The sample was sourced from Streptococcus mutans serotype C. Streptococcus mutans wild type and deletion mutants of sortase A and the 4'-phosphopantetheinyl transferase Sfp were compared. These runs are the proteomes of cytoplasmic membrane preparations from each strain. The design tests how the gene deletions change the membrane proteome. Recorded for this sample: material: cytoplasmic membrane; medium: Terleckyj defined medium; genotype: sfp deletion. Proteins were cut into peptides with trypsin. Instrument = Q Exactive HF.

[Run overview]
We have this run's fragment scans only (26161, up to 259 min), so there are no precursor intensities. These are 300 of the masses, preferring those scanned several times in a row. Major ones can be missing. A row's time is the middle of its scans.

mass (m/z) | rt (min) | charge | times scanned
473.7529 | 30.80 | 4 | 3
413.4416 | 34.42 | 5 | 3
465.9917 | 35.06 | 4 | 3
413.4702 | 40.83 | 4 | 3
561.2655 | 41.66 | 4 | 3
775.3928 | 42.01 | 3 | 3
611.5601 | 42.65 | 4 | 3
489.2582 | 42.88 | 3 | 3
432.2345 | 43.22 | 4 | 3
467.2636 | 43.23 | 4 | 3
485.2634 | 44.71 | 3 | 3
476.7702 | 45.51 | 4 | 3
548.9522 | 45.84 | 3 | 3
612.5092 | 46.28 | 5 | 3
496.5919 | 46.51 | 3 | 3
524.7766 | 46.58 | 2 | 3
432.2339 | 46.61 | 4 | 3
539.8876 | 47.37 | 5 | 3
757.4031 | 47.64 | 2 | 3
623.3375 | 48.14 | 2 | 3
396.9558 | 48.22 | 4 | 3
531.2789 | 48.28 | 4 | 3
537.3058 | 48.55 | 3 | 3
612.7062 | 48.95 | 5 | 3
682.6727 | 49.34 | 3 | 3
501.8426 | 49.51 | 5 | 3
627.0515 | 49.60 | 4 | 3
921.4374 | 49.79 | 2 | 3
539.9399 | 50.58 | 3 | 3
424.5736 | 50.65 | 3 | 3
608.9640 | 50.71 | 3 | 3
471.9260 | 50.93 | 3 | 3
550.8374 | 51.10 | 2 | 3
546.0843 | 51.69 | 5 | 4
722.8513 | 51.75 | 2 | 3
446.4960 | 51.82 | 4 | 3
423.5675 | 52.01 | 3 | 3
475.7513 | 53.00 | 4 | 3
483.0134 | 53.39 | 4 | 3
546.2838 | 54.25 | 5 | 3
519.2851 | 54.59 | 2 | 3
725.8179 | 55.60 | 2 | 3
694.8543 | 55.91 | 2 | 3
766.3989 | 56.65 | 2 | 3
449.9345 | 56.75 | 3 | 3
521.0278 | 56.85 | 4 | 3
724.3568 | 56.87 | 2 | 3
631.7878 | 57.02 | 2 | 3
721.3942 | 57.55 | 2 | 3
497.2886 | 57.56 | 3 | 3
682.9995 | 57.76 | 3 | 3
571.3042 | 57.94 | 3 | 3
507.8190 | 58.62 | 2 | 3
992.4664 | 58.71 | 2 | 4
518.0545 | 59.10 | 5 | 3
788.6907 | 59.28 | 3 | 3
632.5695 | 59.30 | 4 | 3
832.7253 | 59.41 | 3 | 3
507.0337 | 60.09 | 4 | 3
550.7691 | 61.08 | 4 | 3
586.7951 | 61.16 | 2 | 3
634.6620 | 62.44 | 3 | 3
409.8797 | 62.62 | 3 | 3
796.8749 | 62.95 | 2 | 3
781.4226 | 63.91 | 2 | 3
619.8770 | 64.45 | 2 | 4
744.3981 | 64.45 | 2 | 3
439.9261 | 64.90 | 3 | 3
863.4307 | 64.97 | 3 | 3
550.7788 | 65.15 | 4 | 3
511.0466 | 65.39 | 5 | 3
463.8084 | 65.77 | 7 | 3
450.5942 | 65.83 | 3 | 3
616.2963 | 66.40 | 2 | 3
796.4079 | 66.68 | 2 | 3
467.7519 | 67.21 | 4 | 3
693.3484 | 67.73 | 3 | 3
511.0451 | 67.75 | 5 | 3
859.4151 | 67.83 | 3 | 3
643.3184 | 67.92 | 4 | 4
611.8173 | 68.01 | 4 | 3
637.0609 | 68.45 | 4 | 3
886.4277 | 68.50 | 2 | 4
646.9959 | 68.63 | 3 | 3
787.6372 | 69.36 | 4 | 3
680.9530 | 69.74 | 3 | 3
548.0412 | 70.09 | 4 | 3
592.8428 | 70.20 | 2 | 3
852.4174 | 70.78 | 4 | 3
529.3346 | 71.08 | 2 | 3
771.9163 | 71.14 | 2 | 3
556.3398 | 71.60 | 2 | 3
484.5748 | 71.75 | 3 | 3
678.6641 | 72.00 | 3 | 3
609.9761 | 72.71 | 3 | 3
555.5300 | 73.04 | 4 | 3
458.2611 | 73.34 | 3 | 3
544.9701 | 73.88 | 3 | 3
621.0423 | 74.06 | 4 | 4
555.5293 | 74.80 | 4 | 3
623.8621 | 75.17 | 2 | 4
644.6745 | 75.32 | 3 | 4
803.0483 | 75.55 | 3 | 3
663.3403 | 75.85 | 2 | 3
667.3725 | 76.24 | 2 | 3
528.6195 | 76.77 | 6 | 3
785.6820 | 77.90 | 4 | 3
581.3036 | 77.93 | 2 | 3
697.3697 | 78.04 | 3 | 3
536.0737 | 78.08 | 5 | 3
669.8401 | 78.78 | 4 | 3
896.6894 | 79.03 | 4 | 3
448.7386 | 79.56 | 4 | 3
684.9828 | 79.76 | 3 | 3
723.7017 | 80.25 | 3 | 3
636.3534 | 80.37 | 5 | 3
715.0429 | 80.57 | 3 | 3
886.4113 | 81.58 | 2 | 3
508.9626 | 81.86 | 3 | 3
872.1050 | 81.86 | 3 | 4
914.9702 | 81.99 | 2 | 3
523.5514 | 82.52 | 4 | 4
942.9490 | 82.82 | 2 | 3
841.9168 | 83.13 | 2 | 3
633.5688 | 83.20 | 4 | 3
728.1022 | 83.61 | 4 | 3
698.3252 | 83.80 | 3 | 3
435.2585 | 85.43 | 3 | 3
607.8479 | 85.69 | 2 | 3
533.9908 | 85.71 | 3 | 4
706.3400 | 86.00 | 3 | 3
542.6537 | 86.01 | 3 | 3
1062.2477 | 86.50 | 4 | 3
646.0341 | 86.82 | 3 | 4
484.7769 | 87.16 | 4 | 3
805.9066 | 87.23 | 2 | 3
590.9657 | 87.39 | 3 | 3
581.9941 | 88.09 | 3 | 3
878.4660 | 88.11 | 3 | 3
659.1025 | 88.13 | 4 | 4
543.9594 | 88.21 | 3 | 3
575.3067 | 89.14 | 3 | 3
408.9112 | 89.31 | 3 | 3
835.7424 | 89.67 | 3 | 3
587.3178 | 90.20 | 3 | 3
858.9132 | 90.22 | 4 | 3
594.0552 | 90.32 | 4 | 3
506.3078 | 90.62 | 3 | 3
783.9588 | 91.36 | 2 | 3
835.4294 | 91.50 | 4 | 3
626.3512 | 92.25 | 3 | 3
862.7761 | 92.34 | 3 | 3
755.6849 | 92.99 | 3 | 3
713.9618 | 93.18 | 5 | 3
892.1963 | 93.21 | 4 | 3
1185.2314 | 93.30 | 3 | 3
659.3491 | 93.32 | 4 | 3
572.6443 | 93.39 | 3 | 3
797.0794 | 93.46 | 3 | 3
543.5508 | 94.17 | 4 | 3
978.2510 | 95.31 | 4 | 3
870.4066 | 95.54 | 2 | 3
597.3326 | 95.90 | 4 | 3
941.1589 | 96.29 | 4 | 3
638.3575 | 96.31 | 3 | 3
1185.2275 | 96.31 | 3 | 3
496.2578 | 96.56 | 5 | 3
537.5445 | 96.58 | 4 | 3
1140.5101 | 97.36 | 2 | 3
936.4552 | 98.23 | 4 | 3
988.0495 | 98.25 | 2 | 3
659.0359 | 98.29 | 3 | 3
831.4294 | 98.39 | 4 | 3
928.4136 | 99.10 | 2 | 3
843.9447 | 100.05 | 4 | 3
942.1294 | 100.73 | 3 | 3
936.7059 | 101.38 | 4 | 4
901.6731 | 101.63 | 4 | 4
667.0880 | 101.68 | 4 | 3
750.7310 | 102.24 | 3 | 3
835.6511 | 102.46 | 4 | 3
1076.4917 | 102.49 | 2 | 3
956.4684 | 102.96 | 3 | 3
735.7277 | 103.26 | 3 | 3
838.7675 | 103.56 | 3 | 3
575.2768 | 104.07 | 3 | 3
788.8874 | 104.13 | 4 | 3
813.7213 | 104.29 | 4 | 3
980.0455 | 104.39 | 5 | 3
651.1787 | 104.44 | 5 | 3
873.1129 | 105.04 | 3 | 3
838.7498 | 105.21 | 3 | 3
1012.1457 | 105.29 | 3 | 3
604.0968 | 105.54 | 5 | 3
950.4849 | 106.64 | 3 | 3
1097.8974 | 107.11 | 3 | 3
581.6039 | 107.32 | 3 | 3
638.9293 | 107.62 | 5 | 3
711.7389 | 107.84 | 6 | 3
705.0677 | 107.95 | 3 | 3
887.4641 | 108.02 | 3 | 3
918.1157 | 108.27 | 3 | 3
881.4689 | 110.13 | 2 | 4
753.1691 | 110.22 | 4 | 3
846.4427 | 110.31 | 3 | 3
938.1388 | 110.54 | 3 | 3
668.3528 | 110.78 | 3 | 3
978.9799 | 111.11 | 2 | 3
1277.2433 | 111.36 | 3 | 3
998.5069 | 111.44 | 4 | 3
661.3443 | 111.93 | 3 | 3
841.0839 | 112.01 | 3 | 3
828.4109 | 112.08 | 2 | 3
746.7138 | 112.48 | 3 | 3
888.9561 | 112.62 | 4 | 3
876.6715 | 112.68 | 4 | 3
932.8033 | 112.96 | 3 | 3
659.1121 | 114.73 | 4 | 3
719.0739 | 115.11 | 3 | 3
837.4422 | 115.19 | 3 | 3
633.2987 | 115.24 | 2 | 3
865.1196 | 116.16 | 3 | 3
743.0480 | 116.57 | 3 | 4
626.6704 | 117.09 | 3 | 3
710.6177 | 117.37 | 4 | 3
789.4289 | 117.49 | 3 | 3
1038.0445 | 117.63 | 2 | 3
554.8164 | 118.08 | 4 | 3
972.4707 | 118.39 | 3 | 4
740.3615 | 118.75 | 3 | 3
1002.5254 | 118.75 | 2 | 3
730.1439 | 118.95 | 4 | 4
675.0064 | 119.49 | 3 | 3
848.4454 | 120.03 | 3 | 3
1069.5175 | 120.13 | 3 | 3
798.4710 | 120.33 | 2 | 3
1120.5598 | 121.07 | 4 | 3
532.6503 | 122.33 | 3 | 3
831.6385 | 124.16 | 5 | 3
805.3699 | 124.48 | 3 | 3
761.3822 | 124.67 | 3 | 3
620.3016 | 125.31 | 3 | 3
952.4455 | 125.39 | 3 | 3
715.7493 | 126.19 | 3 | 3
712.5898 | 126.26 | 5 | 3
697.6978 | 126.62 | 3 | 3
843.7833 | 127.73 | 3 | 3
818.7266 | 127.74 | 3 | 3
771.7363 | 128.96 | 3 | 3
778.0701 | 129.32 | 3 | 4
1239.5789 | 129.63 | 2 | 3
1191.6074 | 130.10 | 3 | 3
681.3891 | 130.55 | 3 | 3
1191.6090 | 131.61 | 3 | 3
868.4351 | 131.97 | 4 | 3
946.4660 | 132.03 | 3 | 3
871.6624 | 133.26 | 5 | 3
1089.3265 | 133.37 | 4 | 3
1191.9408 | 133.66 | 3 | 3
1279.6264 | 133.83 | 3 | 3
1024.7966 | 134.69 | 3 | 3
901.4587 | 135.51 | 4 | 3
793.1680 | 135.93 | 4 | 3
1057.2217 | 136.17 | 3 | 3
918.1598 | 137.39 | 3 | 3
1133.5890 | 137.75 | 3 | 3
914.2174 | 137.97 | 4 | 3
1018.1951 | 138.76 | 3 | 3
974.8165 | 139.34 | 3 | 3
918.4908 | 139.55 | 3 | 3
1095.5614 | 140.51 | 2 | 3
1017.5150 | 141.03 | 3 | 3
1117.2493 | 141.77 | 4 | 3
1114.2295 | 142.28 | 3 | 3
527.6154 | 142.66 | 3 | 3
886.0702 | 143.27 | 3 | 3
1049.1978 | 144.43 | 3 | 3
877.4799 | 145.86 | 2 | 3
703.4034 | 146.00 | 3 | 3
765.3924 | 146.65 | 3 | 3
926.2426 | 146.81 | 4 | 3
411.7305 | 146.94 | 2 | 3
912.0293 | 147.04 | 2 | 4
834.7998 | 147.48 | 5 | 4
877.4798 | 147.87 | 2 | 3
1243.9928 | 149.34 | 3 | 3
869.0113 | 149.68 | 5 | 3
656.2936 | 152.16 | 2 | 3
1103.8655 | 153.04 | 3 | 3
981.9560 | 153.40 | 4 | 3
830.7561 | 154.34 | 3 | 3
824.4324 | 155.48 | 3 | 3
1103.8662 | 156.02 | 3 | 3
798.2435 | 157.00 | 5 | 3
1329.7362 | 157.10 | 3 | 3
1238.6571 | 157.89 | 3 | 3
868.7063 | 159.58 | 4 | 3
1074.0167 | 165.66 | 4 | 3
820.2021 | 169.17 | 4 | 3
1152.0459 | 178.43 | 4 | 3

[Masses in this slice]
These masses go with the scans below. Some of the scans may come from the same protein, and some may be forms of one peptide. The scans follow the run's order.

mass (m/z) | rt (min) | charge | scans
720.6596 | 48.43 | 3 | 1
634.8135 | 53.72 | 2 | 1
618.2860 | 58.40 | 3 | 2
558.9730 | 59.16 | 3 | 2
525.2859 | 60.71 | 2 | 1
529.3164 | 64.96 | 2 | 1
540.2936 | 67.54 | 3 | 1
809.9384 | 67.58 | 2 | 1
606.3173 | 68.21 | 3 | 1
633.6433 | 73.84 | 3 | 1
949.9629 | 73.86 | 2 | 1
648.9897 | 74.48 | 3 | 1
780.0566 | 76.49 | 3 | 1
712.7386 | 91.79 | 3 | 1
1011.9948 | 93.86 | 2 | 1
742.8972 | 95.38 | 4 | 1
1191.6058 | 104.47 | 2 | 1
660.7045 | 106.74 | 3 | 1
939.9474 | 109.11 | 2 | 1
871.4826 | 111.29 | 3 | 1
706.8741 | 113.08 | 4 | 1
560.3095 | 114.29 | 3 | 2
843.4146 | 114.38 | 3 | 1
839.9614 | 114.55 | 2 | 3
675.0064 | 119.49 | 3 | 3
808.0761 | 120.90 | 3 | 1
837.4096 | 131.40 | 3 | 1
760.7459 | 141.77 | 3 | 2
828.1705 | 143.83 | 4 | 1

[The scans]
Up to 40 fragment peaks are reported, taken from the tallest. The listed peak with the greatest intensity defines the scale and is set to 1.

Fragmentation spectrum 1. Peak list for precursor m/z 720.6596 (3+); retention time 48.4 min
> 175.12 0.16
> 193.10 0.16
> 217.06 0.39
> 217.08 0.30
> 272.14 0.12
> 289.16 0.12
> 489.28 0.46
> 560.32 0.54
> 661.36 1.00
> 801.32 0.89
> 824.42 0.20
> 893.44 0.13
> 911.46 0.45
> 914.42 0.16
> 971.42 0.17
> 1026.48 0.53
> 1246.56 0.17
Assignment: HQTM[+15.9949]TADIGYDSYTASINR
Match confidence: 99%
Could also be: -
Labelled peaks:
- 661.36: y6
- 801.32: b7
- 560.32: y5
- 1026.48: y9
- 489.28: y4
- 911.46: y8
- 824.42: y7
- 971.42: b9
- 1246.56: y11
- 914.42: b8
- 175.12: y1
- 893.44: y8-H2O
- 272.14: y2-NH3
- 289.16: y2

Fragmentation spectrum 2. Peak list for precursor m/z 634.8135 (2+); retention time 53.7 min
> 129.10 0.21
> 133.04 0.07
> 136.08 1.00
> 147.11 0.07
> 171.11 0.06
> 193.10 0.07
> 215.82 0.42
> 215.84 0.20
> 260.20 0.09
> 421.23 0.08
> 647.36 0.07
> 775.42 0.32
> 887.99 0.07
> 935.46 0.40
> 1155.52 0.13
Assignment: LGYC[+57.0215]GDTEILK
Match confidence: 99%
Could also be: -
Labelled peaks:
- 136.08: Y immonium
- 935.46: y8
- 775.42: y7
- 129.10: y1-H2O
- 1155.52: y10
- 260.20: y2
- 133.04: C(cam) immonium
- 147.11: y1
- 171.11: b2

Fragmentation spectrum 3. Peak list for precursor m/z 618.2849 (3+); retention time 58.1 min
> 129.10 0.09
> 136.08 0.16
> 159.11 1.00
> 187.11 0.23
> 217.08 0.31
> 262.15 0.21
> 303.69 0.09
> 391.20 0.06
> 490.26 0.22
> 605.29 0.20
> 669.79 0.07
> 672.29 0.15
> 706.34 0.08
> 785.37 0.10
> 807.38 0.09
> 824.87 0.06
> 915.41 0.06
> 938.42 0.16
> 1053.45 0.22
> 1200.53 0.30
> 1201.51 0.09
Assignment: SVETVHFDMTTDVESR
Match confidence: 99%
Could also be: -
Labelled peaks:
- 159.11: a2
- 1200.53: y10
- 187.11: b2
- 1053.45: y9
- 490.26: y4
- 262.15: y2
- 605.29: y5
- 938.42: y8
- 807.38: y7
- 706.34: y6
- 824.87: y14-H2O^2
- 915.41: b8
- 391.20: y3

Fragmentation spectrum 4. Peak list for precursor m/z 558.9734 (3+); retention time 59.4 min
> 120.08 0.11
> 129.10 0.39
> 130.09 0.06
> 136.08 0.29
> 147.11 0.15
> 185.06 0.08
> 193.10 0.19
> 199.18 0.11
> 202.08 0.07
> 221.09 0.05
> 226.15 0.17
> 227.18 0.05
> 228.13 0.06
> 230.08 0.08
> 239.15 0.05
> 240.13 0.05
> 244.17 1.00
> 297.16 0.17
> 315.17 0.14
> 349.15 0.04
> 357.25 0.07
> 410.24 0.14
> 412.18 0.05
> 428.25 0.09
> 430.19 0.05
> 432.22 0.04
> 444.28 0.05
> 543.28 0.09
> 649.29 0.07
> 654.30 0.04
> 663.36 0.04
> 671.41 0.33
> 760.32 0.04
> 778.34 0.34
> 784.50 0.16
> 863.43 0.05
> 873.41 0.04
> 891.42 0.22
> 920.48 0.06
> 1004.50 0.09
Assignment: GYQKGDEILINSIPK
Match confidence: 99%
Could also be: -
Labelled peaks:
- 244.17: y2
- 129.10: y1-H2O
- 778.34: b7
- 671.41: y6
- 136.08: Y immonium
- 891.42: b8
- 193.10: a2
- 297.16: int INS-H2O
- 226.15: y2-H2O
- 784.50: y7
- 147.11: y1
- 315.17: int INS
- 199.18: int IL-CO
- 1004.50: b9
- 428.25: int LINS
- 202.08: int NS
- 649.29: b6
- 357.25: y3
- 130.09: y1-NH3
- 228.13: int IN
- 863.43: a8
- 227.18: int IL
- 444.28: y4
- 221.09: b2
- 430.19: int KGDE
- 760.32: b7-H2O
- 349.15: b3
- 873.41: b8-H2O

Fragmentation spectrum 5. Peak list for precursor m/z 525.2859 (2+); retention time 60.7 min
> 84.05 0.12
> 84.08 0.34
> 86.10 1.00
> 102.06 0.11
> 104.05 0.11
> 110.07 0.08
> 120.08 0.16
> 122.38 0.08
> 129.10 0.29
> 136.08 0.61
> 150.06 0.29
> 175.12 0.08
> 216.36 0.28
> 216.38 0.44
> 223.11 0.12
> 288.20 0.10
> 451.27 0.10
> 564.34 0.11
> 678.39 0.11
Assignment: EELNLYLR
Match confidence: 99%
Could also be: -
Labelled peaks:
- 86.10: L/I immonium
- 136.08: Y immonium
- 564.34: y4
- 678.39: y5
- 102.06: a1
- 451.27: y3
- 288.20: y2
- 175.12: y1

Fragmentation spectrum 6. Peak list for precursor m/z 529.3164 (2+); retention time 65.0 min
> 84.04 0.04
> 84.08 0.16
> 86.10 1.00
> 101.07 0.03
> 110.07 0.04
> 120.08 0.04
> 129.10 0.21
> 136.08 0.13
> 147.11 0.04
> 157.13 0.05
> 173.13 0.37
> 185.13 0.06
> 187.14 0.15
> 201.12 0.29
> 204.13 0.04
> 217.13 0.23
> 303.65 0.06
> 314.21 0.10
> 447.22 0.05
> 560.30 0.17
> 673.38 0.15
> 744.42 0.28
Assignment: SLIAIINEGK
Match confidence: 99%
Could also be: -
Labelled peaks:
- 86.10: L/I immonium
- 173.13: a2
- 201.12: b2
- 744.42: y7
- 129.10: y1-H2O
- 560.30: y5
- 84.08: K-NH3 immonium
- 673.38: y6
- 314.21: b3
- 185.13: int IA
- 447.22: y4
- 157.13: int IA-CO
- 147.11: y1
- 204.13: y2
- 84.04: E-H2O immonium

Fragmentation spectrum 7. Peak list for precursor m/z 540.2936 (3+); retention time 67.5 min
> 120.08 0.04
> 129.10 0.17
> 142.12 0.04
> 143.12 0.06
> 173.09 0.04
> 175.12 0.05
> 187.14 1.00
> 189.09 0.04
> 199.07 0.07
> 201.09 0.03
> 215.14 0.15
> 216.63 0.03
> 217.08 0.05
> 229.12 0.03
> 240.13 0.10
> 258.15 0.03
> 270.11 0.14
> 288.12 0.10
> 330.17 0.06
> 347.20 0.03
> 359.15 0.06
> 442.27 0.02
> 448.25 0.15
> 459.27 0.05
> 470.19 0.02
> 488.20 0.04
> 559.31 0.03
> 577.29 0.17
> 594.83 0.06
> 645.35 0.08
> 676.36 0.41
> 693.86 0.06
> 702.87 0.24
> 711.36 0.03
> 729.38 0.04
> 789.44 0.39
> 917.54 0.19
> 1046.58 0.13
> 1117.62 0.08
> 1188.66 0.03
Assignment: TLDTAAEKIVETATR
Match confidence: 99%
Could also be: -
Labelled peaks:
- 187.14: a2
- 676.36: y6
- 789.44: y7
- 702.87: y13^2
- 917.54: y8
- 577.29: y5
- 215.14: b2
- 448.25: y4
- 270.11: int DTA-H2O
- 1046.58: y9
- 240.13: int EK-H2O
- 288.12: int DTA
- 1117.62: y10
- 645.35: y12^2
- 199.07: int DT-H2O
- 359.15: int DTAA
- 594.83: y11^2
- 693.86: y13-H2O^2
- 330.17: b3
- 459.27: y8^2
- 217.08: int DT
- 175.12: y1
- 173.09: int TA
- 189.09: int DT-CO
- 229.12: int LD
- 347.20: y3
- 1188.66: y11
- 201.09: int AE
- 258.15: int EK
- 442.27: int AEKI

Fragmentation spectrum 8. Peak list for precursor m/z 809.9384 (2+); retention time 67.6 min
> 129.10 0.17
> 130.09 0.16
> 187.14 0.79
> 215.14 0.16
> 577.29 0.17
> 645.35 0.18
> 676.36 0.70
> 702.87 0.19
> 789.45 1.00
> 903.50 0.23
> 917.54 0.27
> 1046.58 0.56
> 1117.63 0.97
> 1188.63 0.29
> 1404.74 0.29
Same neutral mass as scan 7, in a different charge state and at about the same time. Recurring here: that scan's y5, y6, y7, y8, y9, y10, y12^2 and y13^2.
Assignment: TLDTAAEKIVETATR
Match confidence: 99%
Could also be: -
Labelled peaks:
- 789.45: y7
- 1117.63: y10
- 187.14: a2
- 676.36: y6
- 1046.58: y9
- 1404.74: y13
- 917.54: y8
- 702.87: y13^2
- 645.35: y12^2
- 577.29: y5
- 215.14: b2

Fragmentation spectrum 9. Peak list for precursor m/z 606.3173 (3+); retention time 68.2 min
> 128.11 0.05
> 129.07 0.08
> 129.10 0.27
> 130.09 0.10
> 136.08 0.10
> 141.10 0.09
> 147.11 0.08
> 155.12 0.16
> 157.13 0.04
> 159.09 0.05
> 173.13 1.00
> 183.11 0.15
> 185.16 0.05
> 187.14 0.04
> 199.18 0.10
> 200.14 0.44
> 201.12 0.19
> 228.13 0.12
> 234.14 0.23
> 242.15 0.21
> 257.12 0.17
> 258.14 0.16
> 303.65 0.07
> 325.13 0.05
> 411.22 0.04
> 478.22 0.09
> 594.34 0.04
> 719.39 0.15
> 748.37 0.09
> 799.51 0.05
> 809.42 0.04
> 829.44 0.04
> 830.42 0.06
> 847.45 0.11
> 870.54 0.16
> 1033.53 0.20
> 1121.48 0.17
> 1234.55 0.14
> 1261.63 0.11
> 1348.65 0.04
Assignment: SLGAQVDLWQIKEDSK
Match confidence: 99%
Could also be: -
Labelled peaks:
- 173.13: a2
- 200.14: int QV-CO
- 129.10: y1-H2O
- 234.14: y2
- 242.15: int QI
- 1033.53: y8
- 201.12: b2
- 257.12: int GAQ
- 258.14: b3
- 719.39: y6
- 183.11: b2-H2O
- 228.13: int QV
- 1261.63: y10
- 847.45: y7
- 130.09: y1-NH3
- 478.22: y4
- 147.11: y1
- 129.07: int GA
- 830.42: y7-NH3
- 159.09: W immonium
- 829.44: y7-H2O

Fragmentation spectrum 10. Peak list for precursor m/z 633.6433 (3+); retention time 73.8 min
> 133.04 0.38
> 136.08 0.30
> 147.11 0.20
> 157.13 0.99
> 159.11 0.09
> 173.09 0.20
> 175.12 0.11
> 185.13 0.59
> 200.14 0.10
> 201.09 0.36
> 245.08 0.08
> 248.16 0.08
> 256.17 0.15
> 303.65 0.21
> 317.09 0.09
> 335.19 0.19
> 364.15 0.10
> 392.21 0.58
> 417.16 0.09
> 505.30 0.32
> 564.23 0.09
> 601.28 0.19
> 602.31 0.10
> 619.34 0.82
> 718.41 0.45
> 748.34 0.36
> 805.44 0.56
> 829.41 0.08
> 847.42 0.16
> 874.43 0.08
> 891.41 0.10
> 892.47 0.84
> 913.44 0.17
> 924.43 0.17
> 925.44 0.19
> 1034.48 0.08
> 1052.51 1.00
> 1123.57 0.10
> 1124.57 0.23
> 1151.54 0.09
Assignment: ALAETDFVC[+57.0215]SSVNIGSTK
Match confidence: 99%
Could also be: -
Labelled peaks:
- 1052.51: y10
- 157.13: a2
- 892.47: y9
- 619.34: y6
- 185.13: b2
- 392.21: y4
- 805.44: y8
- 718.41: y7
- 133.04: C(cam) immonium
- 748.34: b7
- 201.09: int AE
- 505.30: y5
- 173.09: int AE-CO
- 147.11: y1
- 601.28: b6
- 335.19: y3
- 847.42: b8
- 256.17: b3
- 364.15: int TDF
- 602.31: y6-NH3
- 417.16: int AETD
- 829.41: b8-H2O
- 248.16: y2
- 1034.48: y10-H2O

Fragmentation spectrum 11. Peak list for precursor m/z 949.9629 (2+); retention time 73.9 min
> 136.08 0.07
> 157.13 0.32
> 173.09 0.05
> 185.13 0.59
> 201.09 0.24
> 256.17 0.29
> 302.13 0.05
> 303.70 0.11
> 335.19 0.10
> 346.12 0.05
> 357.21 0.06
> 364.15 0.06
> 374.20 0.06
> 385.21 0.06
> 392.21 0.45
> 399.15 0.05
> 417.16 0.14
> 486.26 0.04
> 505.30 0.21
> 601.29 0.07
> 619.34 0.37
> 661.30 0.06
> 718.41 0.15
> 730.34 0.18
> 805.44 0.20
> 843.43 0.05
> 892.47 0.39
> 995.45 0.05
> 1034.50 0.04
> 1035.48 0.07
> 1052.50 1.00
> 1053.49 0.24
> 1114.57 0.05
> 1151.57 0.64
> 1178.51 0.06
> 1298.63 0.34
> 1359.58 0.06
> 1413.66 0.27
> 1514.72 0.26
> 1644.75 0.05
The same neutral mass as scan 10, at another charge and at about the same time. Shared peaks include that scan's y3, y4, y5, y6, y7, y8, y9 and y10.
Assignment: ALAETDFVC[+57.0215]SSVNIGSTK
Match confidence: 99%
Could also be: -
Labelled peaks:
- 1052.50: y10
- 1151.57: y11
- 185.13: b2
- 392.21: y4
- 892.47: y9
- 619.34: y6
- 1298.63: y12
- 157.13: a2
- 256.17: b3
- 1413.66: y13
- 1514.72: y14
- 201.09: int AE
- 505.30: y5
- 805.44: y8
- 730.34: b7-H2O
- 718.41: y7
- 417.16: int AETD
- 335.19: y3
- 601.29: b6
- 1035.48: y10-NH3
- 385.21: b4
- 364.15: int TDF
- 357.21: a4
- 374.20: y4-H2O
- 346.12: int ETD
- 302.13: int AET
- 173.09: int AE-CO
- 486.26: b5
- 1034.50: y10-H2O

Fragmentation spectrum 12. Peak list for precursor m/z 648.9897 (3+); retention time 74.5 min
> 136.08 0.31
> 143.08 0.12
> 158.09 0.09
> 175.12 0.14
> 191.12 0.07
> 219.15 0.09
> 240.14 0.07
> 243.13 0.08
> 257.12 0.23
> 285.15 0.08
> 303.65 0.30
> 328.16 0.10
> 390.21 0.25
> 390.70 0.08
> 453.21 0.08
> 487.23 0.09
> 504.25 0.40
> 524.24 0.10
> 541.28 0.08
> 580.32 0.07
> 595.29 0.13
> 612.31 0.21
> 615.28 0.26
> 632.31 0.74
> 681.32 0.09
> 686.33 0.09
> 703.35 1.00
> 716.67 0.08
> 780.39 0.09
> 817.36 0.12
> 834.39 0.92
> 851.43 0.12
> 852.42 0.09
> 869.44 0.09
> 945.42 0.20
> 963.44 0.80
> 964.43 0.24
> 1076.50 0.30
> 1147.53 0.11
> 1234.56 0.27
Assignment: AANAGGVAVSALEMAQNSQR
Match confidence: 99%
Could also be: -
Labelled peaks:
- 703.35: y6
- 834.39: y7
- 963.44: y8
- 632.31: y5
- 504.25: y4
- 1076.50: y9
- 1234.56: y11
- 615.28: y5-NH3
- 390.21: y3
- 257.12: b3
- 612.31: b8
- 945.42: y8-H2O
- 175.12: y1
- 595.29: b8-NH3
- 817.36: y7-NH3
- 851.43: b11-H2O
- 143.08: b2
- 1147.53: y10
- 524.24: b7-NH3
- 328.16: b4
- 869.44: b11
- 780.39: b10-H2O
- 852.42: b11-NH3
- 686.33: y6-NH3
- 158.09: y1-NH3
- 487.23: y4-NH3
- 243.13: int LE
- 541.28: b7
- 285.15: int AGGV

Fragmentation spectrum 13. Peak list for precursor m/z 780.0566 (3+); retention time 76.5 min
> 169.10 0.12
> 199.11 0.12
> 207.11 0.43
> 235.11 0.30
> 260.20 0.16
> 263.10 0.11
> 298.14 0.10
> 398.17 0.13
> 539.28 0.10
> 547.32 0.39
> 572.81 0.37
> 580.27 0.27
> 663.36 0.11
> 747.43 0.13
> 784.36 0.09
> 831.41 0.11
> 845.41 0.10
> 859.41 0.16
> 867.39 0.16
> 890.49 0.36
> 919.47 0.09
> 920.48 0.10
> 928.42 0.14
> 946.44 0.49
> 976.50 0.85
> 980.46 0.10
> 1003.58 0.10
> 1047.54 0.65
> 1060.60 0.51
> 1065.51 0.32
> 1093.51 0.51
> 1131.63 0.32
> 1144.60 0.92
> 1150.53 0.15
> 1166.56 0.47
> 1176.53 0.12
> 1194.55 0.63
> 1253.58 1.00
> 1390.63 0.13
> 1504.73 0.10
Assignment: YADARPNASFTPAGGDSIWTIK
Match confidence: 90%
Could also be: -
Labelled peaks:
- 1144.60: y11
- 976.50: y9
- 1047.54: y10
- 1194.55: b11
- 1093.51: b10
- 946.44: b9
- 1166.56: a11
- 207.11: a2
- 547.32: y4
- 572.81: y11^2
- 1065.51: a10
- 235.11: b2
- 859.41: b8
- 260.20: y2
- 928.42: b9-H2O
- 747.43: y6
- 398.17: int PAGGD
- 1176.53: b11-H2O
- 199.11: int TP
- 169.10: int PA
- 831.41: a8
- 980.46: b19-H2O^2

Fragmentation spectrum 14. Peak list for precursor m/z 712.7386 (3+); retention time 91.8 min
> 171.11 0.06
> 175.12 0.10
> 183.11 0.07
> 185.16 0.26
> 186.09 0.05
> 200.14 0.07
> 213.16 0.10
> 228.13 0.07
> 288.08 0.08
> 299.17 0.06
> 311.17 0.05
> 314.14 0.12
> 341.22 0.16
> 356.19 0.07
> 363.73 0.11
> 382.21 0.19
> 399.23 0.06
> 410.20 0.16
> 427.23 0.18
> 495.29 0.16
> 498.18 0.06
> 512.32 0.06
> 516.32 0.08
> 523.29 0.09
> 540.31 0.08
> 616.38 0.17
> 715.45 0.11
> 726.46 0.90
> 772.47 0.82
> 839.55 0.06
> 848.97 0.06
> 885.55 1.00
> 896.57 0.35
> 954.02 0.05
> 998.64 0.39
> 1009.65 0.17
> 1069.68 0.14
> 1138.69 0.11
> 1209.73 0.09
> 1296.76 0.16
Assignment: LVQVGDDISAELGIPIVNKR
Match confidence: 99%
Could also be: -
Labelled peaks:
- 726.46: y6
- 896.57: y8
- 185.16: a2
- 1009.65: y9
- 341.22: b3
- 1296.76: y12
- 363.73: y6^2
- 1138.69: y10
- 213.16: b2
- 175.12: y1
- 1209.73: y11
- 516.32: y4
- 288.08: int GDD
- 839.55: y7
- 848.97: y16^2
- 954.02: y18-NH3^2
Looks chimeric with: LGANAILGVSIAVAR, 2+, precursor 712.93. Ions: b2 171.11, b4 356.19, b5 427.23, b6 540.31, y6 616.38, y7 715.45, y8 772.47, y9 885.55, y10 998.64, y11 1069.68

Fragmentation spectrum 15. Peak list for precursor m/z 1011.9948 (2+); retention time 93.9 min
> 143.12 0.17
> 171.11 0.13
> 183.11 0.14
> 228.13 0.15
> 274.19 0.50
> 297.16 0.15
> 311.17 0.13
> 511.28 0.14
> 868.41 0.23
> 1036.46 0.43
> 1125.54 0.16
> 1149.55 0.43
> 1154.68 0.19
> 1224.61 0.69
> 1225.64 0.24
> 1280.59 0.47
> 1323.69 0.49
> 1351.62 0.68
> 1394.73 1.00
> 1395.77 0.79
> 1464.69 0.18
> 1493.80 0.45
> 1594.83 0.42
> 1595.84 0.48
Assignment: QVTETIAMIEEQNFDVR
Match confidence: 90%
Could also be: -
Labelled peaks:
- 1351.62: y11
- 274.19: y2
- 1280.59: y10
- 1036.46: y8
- 1149.55: y9
- 1464.69: y12
- 228.13: b2
- 311.17: b3-H2O

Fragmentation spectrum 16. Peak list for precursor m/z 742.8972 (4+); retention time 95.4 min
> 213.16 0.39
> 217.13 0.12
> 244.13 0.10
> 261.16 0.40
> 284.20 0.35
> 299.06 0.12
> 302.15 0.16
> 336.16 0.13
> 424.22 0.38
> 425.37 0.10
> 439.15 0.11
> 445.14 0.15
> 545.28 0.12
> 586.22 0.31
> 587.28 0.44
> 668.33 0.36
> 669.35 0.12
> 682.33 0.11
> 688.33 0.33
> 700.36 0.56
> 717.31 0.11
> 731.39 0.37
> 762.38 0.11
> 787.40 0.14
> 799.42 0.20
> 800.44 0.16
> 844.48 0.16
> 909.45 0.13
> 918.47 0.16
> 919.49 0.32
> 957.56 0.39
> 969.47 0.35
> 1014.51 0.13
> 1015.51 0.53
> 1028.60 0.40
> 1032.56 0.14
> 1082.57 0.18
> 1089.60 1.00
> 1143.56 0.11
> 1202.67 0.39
Assignment: VLEEM[+15.9949]GLETIGTHGTTAALALLNDQVKK
Match confidence: 60%
Could also be: other, probability 40%
Labelled peaks:
- 1028.60: y9
- 213.16: b2
- 957.56: y8
- 731.39: y6
- 919.49: y18^2
- 1082.57: y21-NH3^2
- 844.48: y7
Looks chimeric with: GKTYAFPFGIESQVLYYNK, 3+, precursor 742.38. Ions: b6 668.33, y5 700.36, y6 799.42, b9 969.47, y8 1014.51

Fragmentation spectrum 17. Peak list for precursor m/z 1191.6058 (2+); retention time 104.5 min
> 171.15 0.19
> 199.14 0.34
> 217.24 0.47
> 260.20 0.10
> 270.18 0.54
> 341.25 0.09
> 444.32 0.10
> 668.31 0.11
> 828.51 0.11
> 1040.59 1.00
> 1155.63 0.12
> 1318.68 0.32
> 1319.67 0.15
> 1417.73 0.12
Assignment: VVAVSDSSGYVYDPDGIDVALLK
Match confidence: 90%
Could also be: -
Labelled peaks:
- 1040.59: y10
- 270.18: b3
- 199.14: b2
- 1318.68: y12
- 171.15: a2
- 828.51: y8
- 260.20: y2
- 444.32: y4

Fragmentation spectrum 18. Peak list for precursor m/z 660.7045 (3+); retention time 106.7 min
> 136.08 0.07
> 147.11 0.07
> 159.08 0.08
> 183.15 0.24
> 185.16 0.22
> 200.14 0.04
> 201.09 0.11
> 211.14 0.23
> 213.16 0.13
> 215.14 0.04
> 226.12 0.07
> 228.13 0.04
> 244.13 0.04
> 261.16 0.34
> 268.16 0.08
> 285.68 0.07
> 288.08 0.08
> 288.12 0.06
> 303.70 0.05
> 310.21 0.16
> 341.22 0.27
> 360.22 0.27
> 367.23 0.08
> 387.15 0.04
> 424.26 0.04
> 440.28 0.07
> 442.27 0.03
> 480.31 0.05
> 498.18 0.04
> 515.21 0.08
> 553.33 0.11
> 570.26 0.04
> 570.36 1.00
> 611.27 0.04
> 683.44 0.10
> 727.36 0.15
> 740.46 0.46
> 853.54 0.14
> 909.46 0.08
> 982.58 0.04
Compared with scan 14, the neutral mass is about 156.10 Da lighter. The peaks in common include that scan's b2 and b3. Moved by the same mass, divided by the ion's charge: scan 14's y4 to 360.22 (y3 here), y6 to 570.36 (y5 here), y6^2 to 285.68 (y5^2 here), y7 to 683.44 (y6 here), y8 to 740.46 (y7 here).
Assignment: LVQVGDDISAELGIPIVNK
Match confidence: 99%
Could also be: -
Labelled peaks:
- 570.36: y5
- 740.46: y7
- 261.16: y2
- 360.22: y3
- 341.22: b3
- 183.15: int IP-CO
- 211.14: int IP
- 185.16: a2
- 310.21: int PIV
- 727.36: b7
- 853.54: y8
- 213.16: b2
- 553.33: y5-NH3
- 201.09: int AE
- 683.44: y6
- 159.08: int SA
- 909.46: b9-H2O
- 268.16: int GIP
- 288.08: int GDD
- 147.11: y1
- 285.68: y5^2
- 440.28: b4
- 288.12: int SAE
- 424.26: int PIVN
- 200.14: int VQ-CO
- 228.13: int VQ
- 244.13: y2-NH3

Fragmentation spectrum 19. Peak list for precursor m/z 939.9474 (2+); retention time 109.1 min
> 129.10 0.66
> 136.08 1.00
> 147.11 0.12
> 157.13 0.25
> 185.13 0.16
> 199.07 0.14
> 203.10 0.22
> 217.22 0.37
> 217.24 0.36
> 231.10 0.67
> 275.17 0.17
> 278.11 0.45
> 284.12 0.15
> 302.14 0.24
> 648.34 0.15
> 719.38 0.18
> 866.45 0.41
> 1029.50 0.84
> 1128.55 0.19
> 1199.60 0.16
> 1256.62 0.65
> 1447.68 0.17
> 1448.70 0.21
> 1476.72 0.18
Assignment: TEATGYGAVYFAEQMLK
Match confidence: 99%
Could also be: -
Labelled peaks:
- 136.08: Y immonium
- 1029.50: y8
- 231.10: b2
- 129.10: y1-H2O
- 1256.62: y11
- 278.11: int GYG
- 866.45: y7
- 302.14: b3
- 203.10: a2
- 1128.55: y9
- 719.38: y6
- 1476.72: y13
- 1199.60: y10
- 284.12: b3-H2O
- 648.34: y5
- 147.11: y1

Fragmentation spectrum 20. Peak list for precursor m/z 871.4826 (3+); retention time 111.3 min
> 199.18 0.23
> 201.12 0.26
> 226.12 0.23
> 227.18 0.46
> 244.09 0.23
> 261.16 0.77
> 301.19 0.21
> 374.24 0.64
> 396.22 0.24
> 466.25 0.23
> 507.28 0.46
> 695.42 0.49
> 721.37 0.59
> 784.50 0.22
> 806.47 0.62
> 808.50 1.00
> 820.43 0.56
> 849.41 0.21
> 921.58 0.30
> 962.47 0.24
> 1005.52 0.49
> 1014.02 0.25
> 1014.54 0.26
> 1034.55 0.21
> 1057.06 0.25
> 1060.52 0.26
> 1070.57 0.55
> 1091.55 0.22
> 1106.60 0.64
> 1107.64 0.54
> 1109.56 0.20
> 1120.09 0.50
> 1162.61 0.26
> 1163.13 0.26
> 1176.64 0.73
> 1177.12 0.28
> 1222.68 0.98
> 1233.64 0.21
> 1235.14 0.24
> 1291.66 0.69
Assignment: unknown

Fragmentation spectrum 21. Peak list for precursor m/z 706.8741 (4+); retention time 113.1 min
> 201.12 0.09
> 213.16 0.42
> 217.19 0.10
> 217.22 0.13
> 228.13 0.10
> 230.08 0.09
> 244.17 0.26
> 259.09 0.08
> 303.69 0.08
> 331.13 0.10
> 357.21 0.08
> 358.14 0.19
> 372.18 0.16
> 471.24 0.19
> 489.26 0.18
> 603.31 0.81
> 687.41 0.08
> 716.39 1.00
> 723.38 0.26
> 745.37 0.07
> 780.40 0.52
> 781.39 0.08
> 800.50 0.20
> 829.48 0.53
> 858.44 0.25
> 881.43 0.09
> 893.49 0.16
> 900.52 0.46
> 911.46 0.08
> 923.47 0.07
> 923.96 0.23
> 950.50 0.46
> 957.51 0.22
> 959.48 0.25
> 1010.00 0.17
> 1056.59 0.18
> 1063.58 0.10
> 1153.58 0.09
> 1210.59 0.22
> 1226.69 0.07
Assignment: VLEEMGLETIGTHGTTAALALLNDQVK
Match confidence: 90%
Could also be: -
Labelled peaks:
- 716.39: y6
- 603.31: y5
- 829.48: y7
- 900.52: y8
- 213.16: b2
- 471.24: b4
- 358.14: int NDQ
- 489.26: y4
- 372.18: int LEE
- 228.13: int LN
- 230.08: int ND
- 259.09: int EE
- 357.21: y3-NH3
Looks chimeric with: IKSDSDVLVVIGIGGSYLGAR, 3+, precursor 707.07. Ions: y7 723.38, b7 745.37, y8 780.40, y9 893.49, y10 950.50, b10 1056.59, y11 1063.58

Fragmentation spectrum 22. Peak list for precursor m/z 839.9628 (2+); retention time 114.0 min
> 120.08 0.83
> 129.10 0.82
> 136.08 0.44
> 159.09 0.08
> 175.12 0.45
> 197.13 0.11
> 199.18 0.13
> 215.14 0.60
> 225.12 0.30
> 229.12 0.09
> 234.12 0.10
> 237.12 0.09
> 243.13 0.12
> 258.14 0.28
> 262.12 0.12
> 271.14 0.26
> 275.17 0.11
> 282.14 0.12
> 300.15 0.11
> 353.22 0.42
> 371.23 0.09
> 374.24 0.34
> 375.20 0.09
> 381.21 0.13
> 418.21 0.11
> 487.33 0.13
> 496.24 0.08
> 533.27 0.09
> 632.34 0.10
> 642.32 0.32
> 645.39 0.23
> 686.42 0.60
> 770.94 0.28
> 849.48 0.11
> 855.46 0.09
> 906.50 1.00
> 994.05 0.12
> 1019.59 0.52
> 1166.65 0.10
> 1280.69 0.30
Assignment: EIGVNFIGGFSALVQK
Match confidence: 99%
Could also be: -
Labelled peaks:
- 906.50: y9
- 120.08: F immonium
- 129.10: y1-H2O
- 215.14: a2
- 1019.59: y10
- 374.24: y3
- 642.32: b6-H2O
- 225.12: b2-H2O
- 1280.69: y12
- 258.14: y2-NH3
- 271.14: int GVN
- 645.39: y6
- 381.21: b4-H2O
- 487.33: y4
- 282.14: b3-H2O
- 262.12: int NF
- 243.13: b2
- 275.17: y2
- 300.15: b3
- 849.48: y8
- 1166.65: y11
- 632.34: y12-NH3^2
- 234.12: int NF-CO
- 375.20: int NFI
- 496.24: b5-NH3

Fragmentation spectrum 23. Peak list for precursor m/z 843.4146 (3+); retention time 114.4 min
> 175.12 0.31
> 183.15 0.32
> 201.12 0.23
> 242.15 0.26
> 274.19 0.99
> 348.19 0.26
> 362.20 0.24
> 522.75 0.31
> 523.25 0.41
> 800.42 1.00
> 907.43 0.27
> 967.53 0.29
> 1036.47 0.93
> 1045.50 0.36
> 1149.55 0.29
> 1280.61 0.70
Assignment: M[+15.9949]DIKQVTETIAMIEEQNFDVR isolated at M+2
Match confidence: 80%
Could also be: MDIKQVTETIAM[+15.9949]IEEQNFDVR isolated at M+2, probability 10%
The site of the modification is ambiguous.
Labelled peaks (first sequence):
- 274.19: y2
- 1036.47: y8
- 1280.61: y10
- 523.25: b9-NH3^2
- 1045.50: b9-NH3
- 175.12: y1
- 522.75: b9-H2O^2
- 1149.55: y9
- 907.43: y7
- 201.12: int VT

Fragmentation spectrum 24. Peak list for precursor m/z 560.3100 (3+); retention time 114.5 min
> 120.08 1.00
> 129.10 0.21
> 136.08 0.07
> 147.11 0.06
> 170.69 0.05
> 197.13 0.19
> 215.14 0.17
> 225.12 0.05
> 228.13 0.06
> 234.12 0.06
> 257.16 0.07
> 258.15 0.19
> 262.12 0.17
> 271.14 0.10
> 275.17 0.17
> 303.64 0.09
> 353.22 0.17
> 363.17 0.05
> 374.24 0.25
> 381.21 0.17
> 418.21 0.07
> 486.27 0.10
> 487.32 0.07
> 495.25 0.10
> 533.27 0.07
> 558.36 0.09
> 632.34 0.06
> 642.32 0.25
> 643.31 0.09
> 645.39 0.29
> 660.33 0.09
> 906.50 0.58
Same neutral mass as scan 22, in a different charge state. The peaks in common include that scan's y2, y3, y4, y6 and y9.
Assignment: EIGVNFIGGFSALVQK
Match confidence: 99%
Could also be: -
Labelled peaks:
- 120.08: F immonium
- 906.50: y9
- 645.39: y6
- 374.24: y3
- 642.32: b6-H2O
- 129.10: y1-H2O
- 258.15: y2-NH3
- 262.12: int NF
- 215.14: a2
- 381.21: b4-H2O
- 275.17: y2
- 271.14: int GVN
- 495.25: b5-H2O
- 660.33: b6
- 643.31: b6-NH3
- 558.36: y5
- 487.32: y4
- 257.16: y2-H2O
- 418.21: int GVNF
- 228.13: int VQ
- 234.12: int NF-CO
- 147.11: y1
- 632.34: y12-NH3^2
- 363.17: int GFSA
- 225.12: b2-H2O

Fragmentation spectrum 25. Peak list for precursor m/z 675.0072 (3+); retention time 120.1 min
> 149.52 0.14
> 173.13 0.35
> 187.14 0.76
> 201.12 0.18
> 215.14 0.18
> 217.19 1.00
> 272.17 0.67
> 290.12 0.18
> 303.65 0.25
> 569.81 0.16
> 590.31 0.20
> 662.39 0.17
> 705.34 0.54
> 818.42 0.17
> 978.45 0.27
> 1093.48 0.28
Assignment: TITMGISLLDC[+57.0215]IDSNIEK
Match confidence: 90%
Could also be: -
Labelled peaks:
- 187.14: a2
- 705.34: y6
- 173.13: int IS-CO
- 1093.48: y9
- 978.45: y8
- 590.31: y5
- 290.12: int TMG
- 215.14: b2
- 201.12: int IS
- 818.42: y7

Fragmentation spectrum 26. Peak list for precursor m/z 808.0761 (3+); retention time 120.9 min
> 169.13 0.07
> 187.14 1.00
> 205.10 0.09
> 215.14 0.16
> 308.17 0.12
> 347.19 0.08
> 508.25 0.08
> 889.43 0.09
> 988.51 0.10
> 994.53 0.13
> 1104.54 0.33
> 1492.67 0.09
Against scan 25, the neutral mass is about 399.21 Da heavier. Shared peaks include that scan's b2. Moved by the same mass: that scan's y6 to 1104.54 (y10 here), y9 to 1492.67 (y13 here).
Assignment: TITMGISLLDC[+57.0215]IDSNIEKAAEK
Match confidence: 60%
Could also be: other, probability 40%
Labelled peaks:
- 187.14: a2
- 1104.54: y10
- 215.14: b2
- 988.51: y18^2
- 1492.67: y13
- 347.19: y3

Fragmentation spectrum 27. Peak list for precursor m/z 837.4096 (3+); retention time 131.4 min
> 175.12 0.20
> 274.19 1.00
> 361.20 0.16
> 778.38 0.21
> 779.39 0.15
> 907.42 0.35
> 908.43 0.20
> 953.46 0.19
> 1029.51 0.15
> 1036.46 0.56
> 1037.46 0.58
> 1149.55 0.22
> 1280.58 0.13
Against scan 15, the neutral mass is about 487.23 Da heavier. Recurring here: scan 15's y2, y8, y9 and y10.
Assignment: MDIKQVTETIAMIEEQNFDVR
Match confidence: 90%
Could also be: -
Labelled peaks:
- 274.19: y2
- 1037.46: y8 M+1
- 1036.46: y8
- 907.42: y7
- 1149.55: y9
- 778.38: y6
- 175.12: y1
- 1280.58: y10

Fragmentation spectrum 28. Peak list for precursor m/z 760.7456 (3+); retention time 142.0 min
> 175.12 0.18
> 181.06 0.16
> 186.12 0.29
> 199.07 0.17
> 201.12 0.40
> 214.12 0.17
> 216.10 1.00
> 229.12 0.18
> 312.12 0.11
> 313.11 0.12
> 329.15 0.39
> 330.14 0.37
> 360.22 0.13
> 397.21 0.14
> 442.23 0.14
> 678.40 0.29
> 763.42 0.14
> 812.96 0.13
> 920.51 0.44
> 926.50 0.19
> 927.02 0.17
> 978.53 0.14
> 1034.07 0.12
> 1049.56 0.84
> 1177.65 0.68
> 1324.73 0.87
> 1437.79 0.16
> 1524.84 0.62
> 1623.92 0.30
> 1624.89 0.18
Assignment: SQNVDIVSLFKEELNLYLR
Match confidence: 99%
Could also be: -
Labelled peaks:
- 216.10: b2
- 1324.73: y10
- 1049.56: y8
- 1177.65: y9
- 1524.84: y12
- 920.51: y7
- 201.12: int SL
- 329.15: int NVD
- 330.14: b3
- 1623.92: y13
- 186.12: int NV-CO
- 678.40: y5
- 926.50: y15^2
- 229.12: int DI
- 175.12: y1
- 214.12: int NV
- 199.07: b2-NH3
- 1437.79: y11
- 442.23: int NVDI
- 313.11: b3-NH3

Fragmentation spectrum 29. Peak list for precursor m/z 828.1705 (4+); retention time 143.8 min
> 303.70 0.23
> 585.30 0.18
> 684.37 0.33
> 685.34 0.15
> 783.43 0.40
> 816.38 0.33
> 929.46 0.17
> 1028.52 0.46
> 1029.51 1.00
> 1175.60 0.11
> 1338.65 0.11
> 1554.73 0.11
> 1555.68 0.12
Assignment: RAEDIVVMDLQGLTTLTDYFVIMHATNSR
Match confidence: 90%
Could also be: -
Labelled peaks:
- 1029.51: b9
- 1028.52: y9
- 783.43: b7
- 816.38: y7
- 684.37: b6
- 585.30: b5
- 929.46: y8
- 685.34: y6
- 1338.65: y11
- 1554.73: y13
- 1175.60: y10

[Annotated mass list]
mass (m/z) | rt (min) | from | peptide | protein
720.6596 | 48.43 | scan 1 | HQTM[+15.9949]TADIGYDSYTASINR | Lipoprotein (A0AAX1K0W3)
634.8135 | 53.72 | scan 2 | LGYC[+57.0215]GDTEILK | Aminotransferase (A0AAX1K4P7)
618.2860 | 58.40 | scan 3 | SVETVHFDMTTDVESR | Lipoprotein (A0AAX1K0W3)
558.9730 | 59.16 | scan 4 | GYQKGDEILINSIPK | SMU_73
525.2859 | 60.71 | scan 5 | EELNLYLR | Lipoprotein (A0AAX1K0W3)
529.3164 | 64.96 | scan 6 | SLIAIINEGK | Hydrolase (Q8DTQ1)
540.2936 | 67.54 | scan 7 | TLDTAAEKIVETATR | rpsJ
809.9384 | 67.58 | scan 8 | TLDTAAEKIVETATR | rpsJ
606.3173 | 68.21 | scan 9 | SLGAQVDLWQIKEDSK | Aminotransferase (A0AAX1K4P7)
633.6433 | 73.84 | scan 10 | ALAETDFVC[+57.0215]SSVNIGSTK | SMU_73
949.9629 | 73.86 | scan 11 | ALAETDFVC[+57.0215]SSVNIGSTK | SMU_73
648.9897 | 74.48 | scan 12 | AANAGGVAVSALEMAQNSQR | gdhA
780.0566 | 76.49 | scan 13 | YADARPNASFTPAGGDSIWTIK | gdhA
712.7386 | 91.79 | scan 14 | LVQVGDDISAELGIPIVNKR | SMU_73
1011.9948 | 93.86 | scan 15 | QVTETIAMIEEQNFDVR | SMU_73
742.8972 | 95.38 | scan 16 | VLEEM[+15.9949]GLETIGTHGTTAALALLNDQVKK (uncertain) | SMU_73, if the peptide is right
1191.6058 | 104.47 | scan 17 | VVAVSDSSGYVYDPDGIDVALLK | gdhA
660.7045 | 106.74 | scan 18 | LVQVGDDISAELGIPIVNK | SMU_73
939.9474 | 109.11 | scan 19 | TEATGYGAVYFAEQMLK | gdhA
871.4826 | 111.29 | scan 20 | unlabelled | -
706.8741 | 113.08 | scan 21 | VLEEMGLETIGTHGTTAALALLNDQVK | SMU_73
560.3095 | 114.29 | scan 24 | EIGVNFIGGFSALVQK | SMU_73
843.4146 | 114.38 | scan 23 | M[+15.9949]DIKQVTETIAMIEEQNFDVR isolated at M+2 (site uncertain) | SMU_73
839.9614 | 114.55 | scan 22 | EIGVNFIGGFSALVQK | SMU_73
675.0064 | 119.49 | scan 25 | TITMGISLLDC[+57.0215]IDSNIEK | SMU_73
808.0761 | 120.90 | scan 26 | TITMGISLLDC[+57.0215]IDSNIEKAAEK (uncertain) | SMU_73, if the peptide is right
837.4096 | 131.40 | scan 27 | MDIKQVTETIAMIEEQNFDVR | SMU_73
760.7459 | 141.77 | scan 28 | SQNVDIVSLFKEELNLYLR | Lipoprotein (A0AAX1K0W3)
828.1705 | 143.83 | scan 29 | RAEDIVVMDLQGLTTLTDYFVIMHATNSR | rsfS

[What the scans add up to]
- Scans 1, 3, 5 and 28: 4 peptides of Lipoprotein (IGS65_006560, A0AAX1K0W3). These scans cover residues 59-74, 78-96 and 175-193 of its 257 residues.
- Scans 2 and 9: 2 peptides of Aminotransferase (IGS65_004045, A0AAX1K4P7). These scans cover residues 123-138 and 348-358 of its 378 residues.
- Scans 4, 10, 11, 14, 15, 18, 21, 22, 23, 24, 25 and 27: 9 peptides of UPF0210 protein SMU_73 (SMU_73, Q8DWH7). These scans cover residues 1-39, 55-74, 105-153 and 284-310 of its 445 residues. Scans 16 and 26 may belong here too.
- Scans 12, 13, 17 and 19: 4 peptides of Glutamate dehydrogenase (gdhA, A0AAX1K488). These scans cover residues 209-225, 259-281, 294-315 and 372-391 of its 449 residues.